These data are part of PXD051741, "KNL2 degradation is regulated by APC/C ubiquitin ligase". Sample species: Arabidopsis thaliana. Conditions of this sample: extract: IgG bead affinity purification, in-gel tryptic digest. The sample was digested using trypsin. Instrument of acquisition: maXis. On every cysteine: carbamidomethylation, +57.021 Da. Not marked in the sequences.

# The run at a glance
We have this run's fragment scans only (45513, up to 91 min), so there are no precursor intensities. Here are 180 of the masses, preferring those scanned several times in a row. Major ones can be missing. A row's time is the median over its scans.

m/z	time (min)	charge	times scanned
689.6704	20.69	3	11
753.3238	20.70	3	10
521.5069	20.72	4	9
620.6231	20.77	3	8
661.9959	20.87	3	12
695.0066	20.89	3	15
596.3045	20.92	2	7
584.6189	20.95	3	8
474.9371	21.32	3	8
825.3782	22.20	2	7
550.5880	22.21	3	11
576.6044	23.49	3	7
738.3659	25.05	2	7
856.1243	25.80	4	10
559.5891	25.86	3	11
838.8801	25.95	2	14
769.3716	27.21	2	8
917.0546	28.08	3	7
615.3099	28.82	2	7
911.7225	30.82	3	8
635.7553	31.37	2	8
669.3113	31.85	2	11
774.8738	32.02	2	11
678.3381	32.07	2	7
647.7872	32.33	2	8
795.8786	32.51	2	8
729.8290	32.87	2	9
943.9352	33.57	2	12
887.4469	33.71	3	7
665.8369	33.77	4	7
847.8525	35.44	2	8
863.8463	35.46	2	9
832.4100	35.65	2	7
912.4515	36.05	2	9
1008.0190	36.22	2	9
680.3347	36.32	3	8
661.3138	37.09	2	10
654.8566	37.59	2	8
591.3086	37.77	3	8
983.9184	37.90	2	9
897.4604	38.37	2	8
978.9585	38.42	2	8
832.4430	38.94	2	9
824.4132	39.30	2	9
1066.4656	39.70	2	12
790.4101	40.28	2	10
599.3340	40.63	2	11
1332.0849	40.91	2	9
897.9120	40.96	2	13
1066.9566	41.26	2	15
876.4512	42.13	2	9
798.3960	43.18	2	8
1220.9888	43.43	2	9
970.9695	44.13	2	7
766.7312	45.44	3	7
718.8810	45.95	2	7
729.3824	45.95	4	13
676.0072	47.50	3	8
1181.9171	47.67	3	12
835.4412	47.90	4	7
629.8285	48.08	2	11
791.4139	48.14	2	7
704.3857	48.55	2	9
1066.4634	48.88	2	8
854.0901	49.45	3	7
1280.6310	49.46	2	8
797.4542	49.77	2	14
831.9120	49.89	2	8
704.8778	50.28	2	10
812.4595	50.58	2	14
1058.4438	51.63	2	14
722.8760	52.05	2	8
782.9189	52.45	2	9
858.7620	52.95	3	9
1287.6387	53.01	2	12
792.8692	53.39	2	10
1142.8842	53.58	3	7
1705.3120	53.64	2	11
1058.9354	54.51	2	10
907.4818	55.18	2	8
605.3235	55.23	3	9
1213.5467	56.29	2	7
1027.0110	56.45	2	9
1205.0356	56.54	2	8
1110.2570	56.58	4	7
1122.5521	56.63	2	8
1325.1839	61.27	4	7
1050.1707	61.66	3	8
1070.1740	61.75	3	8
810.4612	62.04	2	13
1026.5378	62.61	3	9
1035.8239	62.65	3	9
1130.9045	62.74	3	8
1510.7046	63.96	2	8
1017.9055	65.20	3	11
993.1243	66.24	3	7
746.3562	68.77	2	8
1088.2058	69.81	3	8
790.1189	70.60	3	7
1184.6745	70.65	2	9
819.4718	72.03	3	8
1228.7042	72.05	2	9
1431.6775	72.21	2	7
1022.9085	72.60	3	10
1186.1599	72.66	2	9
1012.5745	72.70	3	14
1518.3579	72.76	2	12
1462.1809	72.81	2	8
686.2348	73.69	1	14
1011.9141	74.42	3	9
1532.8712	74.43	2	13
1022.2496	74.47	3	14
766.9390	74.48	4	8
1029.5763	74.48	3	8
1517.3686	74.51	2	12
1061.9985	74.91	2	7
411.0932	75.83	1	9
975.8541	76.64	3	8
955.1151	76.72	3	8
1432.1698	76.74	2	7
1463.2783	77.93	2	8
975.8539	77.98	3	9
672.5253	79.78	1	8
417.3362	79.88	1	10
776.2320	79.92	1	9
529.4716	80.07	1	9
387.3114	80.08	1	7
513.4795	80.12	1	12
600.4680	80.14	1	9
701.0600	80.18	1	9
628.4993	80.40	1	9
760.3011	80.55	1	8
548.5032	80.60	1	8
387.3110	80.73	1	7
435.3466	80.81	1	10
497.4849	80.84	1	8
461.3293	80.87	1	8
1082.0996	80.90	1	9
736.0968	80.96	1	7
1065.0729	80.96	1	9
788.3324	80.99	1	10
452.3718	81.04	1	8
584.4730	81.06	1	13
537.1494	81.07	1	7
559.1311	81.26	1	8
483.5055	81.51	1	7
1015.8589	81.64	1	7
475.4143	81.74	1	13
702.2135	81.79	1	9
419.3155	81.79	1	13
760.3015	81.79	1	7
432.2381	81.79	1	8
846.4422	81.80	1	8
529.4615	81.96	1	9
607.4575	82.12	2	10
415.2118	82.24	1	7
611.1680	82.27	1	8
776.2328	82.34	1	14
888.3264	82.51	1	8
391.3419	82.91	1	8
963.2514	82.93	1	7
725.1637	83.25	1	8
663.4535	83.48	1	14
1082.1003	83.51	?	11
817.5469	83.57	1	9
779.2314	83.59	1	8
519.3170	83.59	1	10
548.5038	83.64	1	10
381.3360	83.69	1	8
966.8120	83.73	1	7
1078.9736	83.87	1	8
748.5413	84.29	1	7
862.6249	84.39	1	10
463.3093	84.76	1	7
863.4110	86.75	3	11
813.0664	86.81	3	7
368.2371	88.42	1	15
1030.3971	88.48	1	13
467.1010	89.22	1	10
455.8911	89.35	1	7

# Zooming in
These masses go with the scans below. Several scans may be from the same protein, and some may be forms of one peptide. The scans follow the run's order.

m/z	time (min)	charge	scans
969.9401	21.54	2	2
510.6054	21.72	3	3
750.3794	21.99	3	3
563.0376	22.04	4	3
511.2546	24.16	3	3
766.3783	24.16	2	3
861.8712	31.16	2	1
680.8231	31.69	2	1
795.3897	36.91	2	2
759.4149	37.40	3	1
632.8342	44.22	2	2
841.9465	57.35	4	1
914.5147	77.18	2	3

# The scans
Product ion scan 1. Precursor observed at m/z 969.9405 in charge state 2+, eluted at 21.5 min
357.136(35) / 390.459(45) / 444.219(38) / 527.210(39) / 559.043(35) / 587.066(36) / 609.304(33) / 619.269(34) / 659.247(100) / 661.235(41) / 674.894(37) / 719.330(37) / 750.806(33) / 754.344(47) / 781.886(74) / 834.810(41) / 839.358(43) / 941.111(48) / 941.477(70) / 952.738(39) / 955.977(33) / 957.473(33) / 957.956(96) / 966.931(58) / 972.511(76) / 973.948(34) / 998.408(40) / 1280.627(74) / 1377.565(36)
Fragment annotation:
  941.48 y7
  998.41 b8
Rank 1: ELEISHCEGYFRENR
Match confidence: 0.50
From: FBD domain-containing protein (AN1_LOCUS15429, A0A654FEM9), if the peptide is right

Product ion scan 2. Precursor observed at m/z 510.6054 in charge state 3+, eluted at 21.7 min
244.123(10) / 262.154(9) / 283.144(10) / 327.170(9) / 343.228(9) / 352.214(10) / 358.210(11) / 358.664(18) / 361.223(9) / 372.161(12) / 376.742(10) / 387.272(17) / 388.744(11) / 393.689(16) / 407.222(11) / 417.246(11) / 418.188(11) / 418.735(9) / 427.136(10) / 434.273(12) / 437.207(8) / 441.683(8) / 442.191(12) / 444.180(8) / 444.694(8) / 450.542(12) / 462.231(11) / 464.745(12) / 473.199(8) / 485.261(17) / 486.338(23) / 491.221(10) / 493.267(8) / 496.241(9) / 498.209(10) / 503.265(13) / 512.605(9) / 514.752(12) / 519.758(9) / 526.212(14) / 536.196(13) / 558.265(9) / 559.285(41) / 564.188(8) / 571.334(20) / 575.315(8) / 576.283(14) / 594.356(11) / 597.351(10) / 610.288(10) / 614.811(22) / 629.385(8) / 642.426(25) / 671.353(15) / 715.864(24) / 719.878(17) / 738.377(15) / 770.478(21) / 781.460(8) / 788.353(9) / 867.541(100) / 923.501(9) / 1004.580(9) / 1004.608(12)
Fragment annotation:
  387.27 y3
  486.34 y4
  642.43 y6
  770.48 y7
  867.54 y8
  434.27 y8(2+)
  1004.61 y9
  571.33 y10(2+)
  715.86 y12(2+)
  526.21 b4
  444.69 b7(2+)
  473.20 b8(2+)
  498.21 a4
  427.14 int CEH
  594.36 int PQGVVL
Rank 1: VCEHHPQGVVLVR
Match confidence: 0.99
From: hypothetical protein (AT9943_LOCUS19289, A0A7G2FEZ6)

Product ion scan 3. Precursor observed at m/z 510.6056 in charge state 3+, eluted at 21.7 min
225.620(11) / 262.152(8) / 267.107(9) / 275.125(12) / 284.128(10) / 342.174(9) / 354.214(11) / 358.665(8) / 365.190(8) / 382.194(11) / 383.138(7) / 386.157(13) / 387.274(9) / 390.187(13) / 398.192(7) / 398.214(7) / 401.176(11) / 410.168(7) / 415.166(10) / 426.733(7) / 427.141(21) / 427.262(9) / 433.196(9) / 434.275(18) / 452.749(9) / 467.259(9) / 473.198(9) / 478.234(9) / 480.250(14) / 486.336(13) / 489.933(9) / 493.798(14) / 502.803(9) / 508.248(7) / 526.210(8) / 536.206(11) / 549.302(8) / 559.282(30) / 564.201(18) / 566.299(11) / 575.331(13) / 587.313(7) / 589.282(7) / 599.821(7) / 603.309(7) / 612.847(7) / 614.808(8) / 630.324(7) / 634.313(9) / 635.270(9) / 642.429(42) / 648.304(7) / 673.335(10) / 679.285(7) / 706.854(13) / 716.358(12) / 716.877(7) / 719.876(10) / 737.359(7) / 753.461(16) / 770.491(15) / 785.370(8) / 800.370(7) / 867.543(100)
The same precursor as scan 2 and at about the same time. Shared peaks include that scan's b4, b8(2+), y3, y4, y6, y7, y8 and y8(2+).
Fragment annotation:
  387.27 y3
  486.34 y4
  642.43 y6
  770.49 y7
  867.54 y8
  434.28 y8(2+)
  502.80 y9(2+)
  526.21 b4
  473.20 b8(2+)
  753.46 y7-NH3
  706.85 y12-H2O(2+)
  427.14 int CEH
  564.20 int CEHH
Rank 1: VCEHHPQGVVLVR
Match confidence: 0.99
From: hypothetical protein (AT9943_LOCUS19289, A0A7G2FEZ6)

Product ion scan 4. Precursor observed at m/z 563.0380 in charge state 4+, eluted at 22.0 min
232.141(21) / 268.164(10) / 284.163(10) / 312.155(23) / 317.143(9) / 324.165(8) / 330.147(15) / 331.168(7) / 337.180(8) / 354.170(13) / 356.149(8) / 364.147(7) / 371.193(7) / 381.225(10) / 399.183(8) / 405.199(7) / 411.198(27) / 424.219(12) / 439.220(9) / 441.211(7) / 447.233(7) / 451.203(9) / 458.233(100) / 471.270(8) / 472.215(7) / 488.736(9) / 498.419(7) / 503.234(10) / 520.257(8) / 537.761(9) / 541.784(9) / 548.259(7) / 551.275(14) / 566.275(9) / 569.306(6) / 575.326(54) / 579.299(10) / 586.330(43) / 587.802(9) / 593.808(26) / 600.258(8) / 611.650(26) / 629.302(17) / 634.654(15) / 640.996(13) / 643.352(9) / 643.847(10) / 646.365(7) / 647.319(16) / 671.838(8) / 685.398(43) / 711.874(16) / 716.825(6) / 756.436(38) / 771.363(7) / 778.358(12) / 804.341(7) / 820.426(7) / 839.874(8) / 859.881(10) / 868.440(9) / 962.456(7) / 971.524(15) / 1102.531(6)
Fragment annotation:
  232.14 y2
  458.23 y4
  586.33 y5
  685.40 y6
  756.44 y7
  971.52 y9
  593.81 y11(2+)
  643.35 y12(2+)
  711.87 y13(2+)
  868.44 y16(2+)
  579.30 y16(3+)
  611.65 y17(3+)
  441.21 y4-NH3
  569.31 y5-NH3
  541.78 y10-NH3(2+)
  312.16 b3-H2O
  399.18 b4-H2O
  324.17 int HVS
  411.20 int PGQQ
  451.20 int GQQH
  548.26 int PGQQH
Rank 1: ESLSPGQQHVSQNTAVKPEGR
Match confidence: 0.99
From: C-terminal binding protein AN (AN, O23702)
Apparently also in the isolation window: SASPPAAPADSSAPPHPK (3+), giving y3 381.23, y5 575.33, y6 646.37, y8 820.43

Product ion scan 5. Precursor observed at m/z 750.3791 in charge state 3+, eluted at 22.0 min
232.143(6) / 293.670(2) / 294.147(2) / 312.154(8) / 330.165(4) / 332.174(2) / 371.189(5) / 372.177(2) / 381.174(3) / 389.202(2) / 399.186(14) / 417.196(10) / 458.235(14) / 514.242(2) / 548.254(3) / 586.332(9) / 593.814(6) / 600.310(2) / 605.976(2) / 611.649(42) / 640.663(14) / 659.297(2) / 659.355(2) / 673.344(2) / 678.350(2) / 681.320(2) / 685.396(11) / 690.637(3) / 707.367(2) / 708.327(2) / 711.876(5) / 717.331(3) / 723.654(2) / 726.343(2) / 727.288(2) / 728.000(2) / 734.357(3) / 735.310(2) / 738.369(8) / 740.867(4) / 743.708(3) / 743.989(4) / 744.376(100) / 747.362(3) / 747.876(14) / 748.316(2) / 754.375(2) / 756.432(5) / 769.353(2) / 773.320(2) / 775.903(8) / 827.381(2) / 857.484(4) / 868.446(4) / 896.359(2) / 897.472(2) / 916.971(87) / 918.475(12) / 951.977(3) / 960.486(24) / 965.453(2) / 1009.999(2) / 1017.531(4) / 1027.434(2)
The same neutral mass as scan 4, in a different charge state and at about the same time. The peaks in common include that scan's y2, y4, y5, y6, y7, y11(2+), y13(2+) and y16(2+).
Fragment annotation:
  232.14 y2
  458.24 y4
  586.33 y5
  293.67 y5(2+)
  685.40 y6
  756.43 y7
  857.48 y8
  593.81 y11(2+)
  711.88 y13(2+)
  775.90 y14(2+)
  868.45 y16(2+)
  916.97 y17(2+)
  960.49 y18(2+)
  640.66 y18(3+)
  707.37 y20(3+)
  330.17 b3
  417.20 b4
  514.24 b5
  827.38 b8
  747.36 b14(2+)
  951.98 y18-NH3(2+)
  312.15 b3-H2O
  399.19 b4-H2O
  681.32 b7-H2O
  389.20 a4
  744.38 p-H2O(3+)
  548.25 int PGQQH
Rank 1: ESLSPGQQHVSQNTAVKPEGR
Match confidence: 0.99
From: C-terminal binding protein AN (AN, O23702)

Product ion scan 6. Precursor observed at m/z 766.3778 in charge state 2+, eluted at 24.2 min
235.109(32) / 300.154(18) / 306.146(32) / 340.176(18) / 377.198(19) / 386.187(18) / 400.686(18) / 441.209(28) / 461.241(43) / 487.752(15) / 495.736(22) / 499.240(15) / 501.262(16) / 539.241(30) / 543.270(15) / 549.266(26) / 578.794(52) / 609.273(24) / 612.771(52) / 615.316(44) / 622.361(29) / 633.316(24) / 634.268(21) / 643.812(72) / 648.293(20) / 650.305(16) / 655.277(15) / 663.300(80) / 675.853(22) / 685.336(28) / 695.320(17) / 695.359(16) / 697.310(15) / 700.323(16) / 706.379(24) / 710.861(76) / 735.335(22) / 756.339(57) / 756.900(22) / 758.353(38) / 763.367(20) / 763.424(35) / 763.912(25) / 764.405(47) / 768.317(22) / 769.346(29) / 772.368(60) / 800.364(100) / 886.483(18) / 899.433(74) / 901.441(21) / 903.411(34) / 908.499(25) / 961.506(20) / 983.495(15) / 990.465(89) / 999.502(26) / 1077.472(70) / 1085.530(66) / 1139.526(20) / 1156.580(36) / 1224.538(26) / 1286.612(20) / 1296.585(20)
Fragment annotation:
  549.27 y5
  663.30 y6
  800.36 y7
  400.69 y7(2+)
  899.43 y8
  1085.53 y10
  543.27 y10(2+)
  1156.58 y11
  578.79 y11(2+)
  633.32 b6
  983.50 b9
  441.21 y8-H2O(2+)
  1139.53 y11-NH3
  615.32 b6-H2O
  300.15 int VEA
Rank 1: FVEASVVHNTGSER
Match confidence: 0.90
From: MACPF domain-containing protein At4g24290 (At4g24290, Q9STW5)

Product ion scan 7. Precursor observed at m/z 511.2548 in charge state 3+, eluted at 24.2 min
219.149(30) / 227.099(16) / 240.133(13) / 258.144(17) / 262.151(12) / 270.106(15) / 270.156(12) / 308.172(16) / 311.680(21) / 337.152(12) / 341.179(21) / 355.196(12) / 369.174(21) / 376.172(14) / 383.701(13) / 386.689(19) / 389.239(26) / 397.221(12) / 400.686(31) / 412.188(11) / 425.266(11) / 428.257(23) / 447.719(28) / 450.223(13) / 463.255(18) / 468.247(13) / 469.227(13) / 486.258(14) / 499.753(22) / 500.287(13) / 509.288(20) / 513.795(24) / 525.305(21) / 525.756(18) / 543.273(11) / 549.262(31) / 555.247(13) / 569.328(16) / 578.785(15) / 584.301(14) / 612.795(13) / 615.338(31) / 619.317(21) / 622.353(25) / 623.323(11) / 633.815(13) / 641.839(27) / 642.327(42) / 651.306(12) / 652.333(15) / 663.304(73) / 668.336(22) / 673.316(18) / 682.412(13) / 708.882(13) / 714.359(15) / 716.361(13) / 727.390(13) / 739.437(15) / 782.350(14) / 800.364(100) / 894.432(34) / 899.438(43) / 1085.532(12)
The same neutral mass as scan 6, in a different charge state and at about the same time. Shared peaks include that scan's y5, y6, y7, y7(2+), y8, y10, y10(2+) and y11(2+).
Fragment annotation:
  549.26 y5
  663.30 y6
  800.36 y7
  400.69 y7(2+)
  899.44 y8
  450.22 y8(2+)
  499.75 y9(2+)
  1085.53 y10
  543.27 y10(2+)
  578.79 y11(2+)
  782.35 y7-H2O
  219.15 a2
  240.13 int ASV-H2O
  258.14 int ASV
Rank 1: FVEASVVHNTGSER
Match confidence: 0.99
From: MACPF domain-containing protein At4g24290 (At4g24290, Q9STW5)

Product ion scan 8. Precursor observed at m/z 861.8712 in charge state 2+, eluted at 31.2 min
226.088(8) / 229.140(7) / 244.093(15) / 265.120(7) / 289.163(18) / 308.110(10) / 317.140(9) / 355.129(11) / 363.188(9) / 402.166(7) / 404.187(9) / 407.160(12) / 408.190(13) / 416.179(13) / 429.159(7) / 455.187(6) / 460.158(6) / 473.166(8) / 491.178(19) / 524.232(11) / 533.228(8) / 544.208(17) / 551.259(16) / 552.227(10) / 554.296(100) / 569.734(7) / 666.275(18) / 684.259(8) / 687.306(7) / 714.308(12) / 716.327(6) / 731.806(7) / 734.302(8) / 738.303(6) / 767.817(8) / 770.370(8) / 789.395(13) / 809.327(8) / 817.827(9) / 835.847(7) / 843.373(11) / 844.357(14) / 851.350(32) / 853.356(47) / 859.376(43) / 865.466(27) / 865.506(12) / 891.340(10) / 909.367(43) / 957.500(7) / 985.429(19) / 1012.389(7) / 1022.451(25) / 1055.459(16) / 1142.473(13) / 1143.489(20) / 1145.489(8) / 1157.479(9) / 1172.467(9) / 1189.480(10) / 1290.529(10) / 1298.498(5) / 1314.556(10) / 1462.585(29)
Fragment annotation:
  1055.46 y9
  1142.47 y10
  1314.56 y12
  244.09 b2
  407.16 b3
  666.28 b6
  1298.50 b12
  491.18 b4-NH3
Rank 1: QDYTASASTEDEFEK picked at isotope +2
Match confidence: 0.30
From: hypothetical protein (AT9943_LOCUS19289, A0A7G2FEZ6), if the peptide is right

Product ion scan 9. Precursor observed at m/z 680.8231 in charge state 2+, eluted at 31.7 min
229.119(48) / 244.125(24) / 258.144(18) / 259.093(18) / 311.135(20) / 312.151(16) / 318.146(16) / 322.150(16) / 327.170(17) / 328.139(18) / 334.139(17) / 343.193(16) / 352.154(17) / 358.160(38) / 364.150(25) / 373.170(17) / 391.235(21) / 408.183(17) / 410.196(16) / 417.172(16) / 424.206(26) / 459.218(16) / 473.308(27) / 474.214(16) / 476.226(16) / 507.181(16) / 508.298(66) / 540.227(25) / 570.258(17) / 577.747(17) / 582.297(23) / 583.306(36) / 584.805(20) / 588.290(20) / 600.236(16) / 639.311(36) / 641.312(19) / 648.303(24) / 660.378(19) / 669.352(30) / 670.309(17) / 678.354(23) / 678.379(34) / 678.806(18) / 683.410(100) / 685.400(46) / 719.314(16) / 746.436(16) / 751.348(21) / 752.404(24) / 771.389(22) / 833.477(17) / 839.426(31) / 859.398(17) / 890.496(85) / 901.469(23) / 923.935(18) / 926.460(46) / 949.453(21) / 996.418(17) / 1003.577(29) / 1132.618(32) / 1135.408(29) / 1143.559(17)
Fragment annotation:
  582.30 y5
  639.31 y6
  752.40 y7
  839.43 y8
  926.46 y9
  334.14 b3
  417.17 b4-H2O
Rank 1: FADTSSLGSYANK
Match confidence: 0.90
From: MACPF domain-containing protein At4g24290 (At4g24290, Q9STW5)

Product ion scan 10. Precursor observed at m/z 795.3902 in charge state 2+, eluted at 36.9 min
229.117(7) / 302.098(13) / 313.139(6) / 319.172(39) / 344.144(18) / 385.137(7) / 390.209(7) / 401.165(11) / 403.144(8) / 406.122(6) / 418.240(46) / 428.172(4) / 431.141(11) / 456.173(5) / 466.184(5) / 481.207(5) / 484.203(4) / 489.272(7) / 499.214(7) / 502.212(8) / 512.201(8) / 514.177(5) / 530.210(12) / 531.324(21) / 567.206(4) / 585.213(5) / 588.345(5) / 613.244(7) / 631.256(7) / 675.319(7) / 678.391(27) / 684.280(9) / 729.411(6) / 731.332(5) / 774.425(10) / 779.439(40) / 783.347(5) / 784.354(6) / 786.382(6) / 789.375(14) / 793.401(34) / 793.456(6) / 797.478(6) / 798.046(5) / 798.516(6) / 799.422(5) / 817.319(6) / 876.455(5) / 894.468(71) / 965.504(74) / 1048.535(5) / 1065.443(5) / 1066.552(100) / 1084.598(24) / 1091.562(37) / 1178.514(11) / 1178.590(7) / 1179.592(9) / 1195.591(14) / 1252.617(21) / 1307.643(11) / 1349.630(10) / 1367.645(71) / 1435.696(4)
Fragment annotation:
  390.21 y4
  489.27 y5
  588.35 y6
  774.43 y7
  1091.56 y10
  1178.59 y11
  1307.64 y12
  1435.70 y13
  499.21 b5
  481.21 b5-H2O
  786.38 p-H2O(2+)
  1179.59 y11 M+1
Rank 1: GPQESPGYWVVSGAR
Match confidence: 0.90
From: MACPF domain-containing protein At4g24290 (At4g24290, Q9STW5)

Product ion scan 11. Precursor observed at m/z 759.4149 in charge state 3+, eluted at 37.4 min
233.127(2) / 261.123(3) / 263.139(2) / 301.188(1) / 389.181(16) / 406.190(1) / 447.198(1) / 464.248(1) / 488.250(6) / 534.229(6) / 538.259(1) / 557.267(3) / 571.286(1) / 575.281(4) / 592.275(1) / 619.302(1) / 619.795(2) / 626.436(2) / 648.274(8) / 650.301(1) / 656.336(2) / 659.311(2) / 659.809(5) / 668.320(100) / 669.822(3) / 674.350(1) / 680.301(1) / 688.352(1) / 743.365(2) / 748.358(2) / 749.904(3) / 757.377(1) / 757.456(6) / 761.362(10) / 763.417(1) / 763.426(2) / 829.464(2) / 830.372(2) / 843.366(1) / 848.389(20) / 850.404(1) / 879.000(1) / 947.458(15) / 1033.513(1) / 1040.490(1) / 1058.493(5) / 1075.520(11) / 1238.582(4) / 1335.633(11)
Fragment annotation:
  626.44 y5
  829.46 y14(2+)
  879.00 y15(2+)
  619.30 b5
  748.36 b6
  571.29 b10-NH3(2+)
Rank 1: DYIQVEQGKPYESIIIKPR
Match confidence: 0.60
From: hypothetical protein (AT9943_LOCUS19289, A0A7G2FEZ6), if the peptide is right

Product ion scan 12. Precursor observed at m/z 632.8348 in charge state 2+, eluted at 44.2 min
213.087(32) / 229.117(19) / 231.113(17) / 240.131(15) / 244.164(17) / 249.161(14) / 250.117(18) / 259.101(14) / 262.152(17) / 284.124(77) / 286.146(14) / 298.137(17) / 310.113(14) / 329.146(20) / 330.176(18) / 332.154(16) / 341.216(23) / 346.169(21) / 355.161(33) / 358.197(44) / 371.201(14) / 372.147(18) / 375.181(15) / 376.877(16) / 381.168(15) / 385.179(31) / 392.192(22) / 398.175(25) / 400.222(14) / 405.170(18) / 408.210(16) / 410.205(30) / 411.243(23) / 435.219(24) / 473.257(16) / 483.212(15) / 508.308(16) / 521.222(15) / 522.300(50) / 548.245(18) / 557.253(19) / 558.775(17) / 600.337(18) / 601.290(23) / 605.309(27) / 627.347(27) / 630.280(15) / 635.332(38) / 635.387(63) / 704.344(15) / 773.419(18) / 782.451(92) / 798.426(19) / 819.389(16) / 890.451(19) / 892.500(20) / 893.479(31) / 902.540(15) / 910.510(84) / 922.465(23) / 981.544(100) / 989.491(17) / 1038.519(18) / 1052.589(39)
Fragment annotation:
  522.30 y4
  635.39 y5
  782.45 y6
  910.51 y7
  981.54 y8
  1052.59 y9
  213.09 b2
  284.12 b3
  355.16 b4
  483.21 b5
  630.28 b6
  392.19 y3-NH3
  893.48 y7-NH3
  240.13 int PAA
Rank 1: DPAAQFIIAYR
Match confidence: 0.99
From: C-terminal binding protein AN (AN, O23702)

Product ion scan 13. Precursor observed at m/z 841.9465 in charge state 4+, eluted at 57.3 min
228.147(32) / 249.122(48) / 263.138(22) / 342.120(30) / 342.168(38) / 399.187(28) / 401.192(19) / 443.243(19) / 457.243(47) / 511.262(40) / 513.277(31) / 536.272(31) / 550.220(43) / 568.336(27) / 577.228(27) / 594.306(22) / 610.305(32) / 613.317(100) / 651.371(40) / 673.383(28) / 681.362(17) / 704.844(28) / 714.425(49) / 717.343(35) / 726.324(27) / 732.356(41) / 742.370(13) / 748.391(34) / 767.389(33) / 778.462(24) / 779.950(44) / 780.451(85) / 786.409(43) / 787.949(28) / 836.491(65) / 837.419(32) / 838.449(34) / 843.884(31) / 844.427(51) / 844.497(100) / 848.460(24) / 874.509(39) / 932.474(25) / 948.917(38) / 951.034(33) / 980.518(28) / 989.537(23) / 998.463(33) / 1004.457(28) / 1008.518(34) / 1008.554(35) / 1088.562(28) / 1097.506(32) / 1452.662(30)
Fragment annotation:
  844.43 y6
  704.84 y11(2+)
  932.47 y15(2+)
  673.38 b6
Rank 1: LLTTLMEVSSPTIIVERAGSYAWMHKSWR picked at isotope +2
Match confidence: 0.55
From: CLIP-associated protein (CLASP, Q8RWY6), if the peptide is right

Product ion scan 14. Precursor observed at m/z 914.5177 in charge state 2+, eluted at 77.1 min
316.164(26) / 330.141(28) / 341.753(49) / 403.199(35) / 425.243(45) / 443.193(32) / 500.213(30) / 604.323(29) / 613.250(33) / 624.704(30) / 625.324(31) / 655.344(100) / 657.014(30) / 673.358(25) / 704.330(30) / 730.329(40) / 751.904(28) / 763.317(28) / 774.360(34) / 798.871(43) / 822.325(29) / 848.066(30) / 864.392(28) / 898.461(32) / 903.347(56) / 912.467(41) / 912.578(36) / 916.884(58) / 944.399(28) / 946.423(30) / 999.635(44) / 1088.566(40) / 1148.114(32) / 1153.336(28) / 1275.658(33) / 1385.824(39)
Fragment annotation:
  999.64 y9
  1385.82 y13
  730.33 b7
Rank 1: AEEIADTVMALILGLLR
Match confidence: 0.60
From: C-terminal binding protein AN (AN, O23702), if the peptide is right

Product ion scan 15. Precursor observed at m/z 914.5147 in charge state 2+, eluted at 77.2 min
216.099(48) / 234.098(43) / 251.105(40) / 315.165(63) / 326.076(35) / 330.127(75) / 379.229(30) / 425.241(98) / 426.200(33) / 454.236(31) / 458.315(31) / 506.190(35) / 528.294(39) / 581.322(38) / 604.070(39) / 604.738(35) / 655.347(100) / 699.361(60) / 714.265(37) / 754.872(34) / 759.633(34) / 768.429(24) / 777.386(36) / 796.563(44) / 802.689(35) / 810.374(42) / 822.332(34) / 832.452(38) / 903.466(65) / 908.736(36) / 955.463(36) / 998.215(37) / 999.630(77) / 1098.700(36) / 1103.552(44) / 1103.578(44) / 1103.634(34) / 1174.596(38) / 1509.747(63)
Fragment annotation:
  458.32 y4
  999.63 y9
  1098.70 y10
  330.13 b3
Rank 1: AEEIADTVMALILGLLR
Match confidence: 0.90
From: C-terminal binding protein AN (AN, O23702)

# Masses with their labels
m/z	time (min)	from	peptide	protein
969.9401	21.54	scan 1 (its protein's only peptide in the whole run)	ELEISHCEGYFRENR (only a guess)	FBD domain-containing protein (A0A654FEM9), if the peptide is right (rests on one peptide)
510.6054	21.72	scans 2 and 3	VCEHHPQGVVLVR	hypothetical protein (A0A7G2FEZ6)
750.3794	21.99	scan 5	ESLSPGQQHVSQNTAVKPEGR	AN
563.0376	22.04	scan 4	ESLSPGQQHVSQNTAVKPEGR	AN
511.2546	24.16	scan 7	FVEASVVHNTGSER	At4g24290
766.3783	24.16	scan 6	FVEASVVHNTGSER	At4g24290
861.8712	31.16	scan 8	QDYTASASTEDEFEK picked at isotope +2 (only a guess)	hypothetical protein (A0A7G2FEZ6), if the peptide is right
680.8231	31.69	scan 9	FADTSSLGSYANK	At4g24290
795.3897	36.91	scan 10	GPQESPGYWVVSGAR	At4g24290
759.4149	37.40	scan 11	DYIQVEQGKPYESIIIKPR (uncertain)	hypothetical protein (A0A7G2FEZ6), if the peptide is right
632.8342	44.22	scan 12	DPAAQFIIAYR	AN
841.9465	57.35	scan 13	LLTTLMEVSSPTIIVERAGSYAWMHKSWR picked at isotope +2 (uncertain)	CLASP, if the peptide is right
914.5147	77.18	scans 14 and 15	AEEIADTVMALILGLLR	AN

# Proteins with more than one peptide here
- Scans 4, 5, 12 and 15: 3 peptides of C-terminal binding protein AN (AN, O23702). These scans cover residues 116-132, 395-415 and 547-557 of its 636 residues. Scan 14 may belong here too.
- Scans 6, 7, 9 and 10: 3 peptides of MACPF domain-containing protein At4g24290 (At4g24290, Q9STW5). These scans cover residues 216-229, 245-257 and 560-574 of its 606 residues.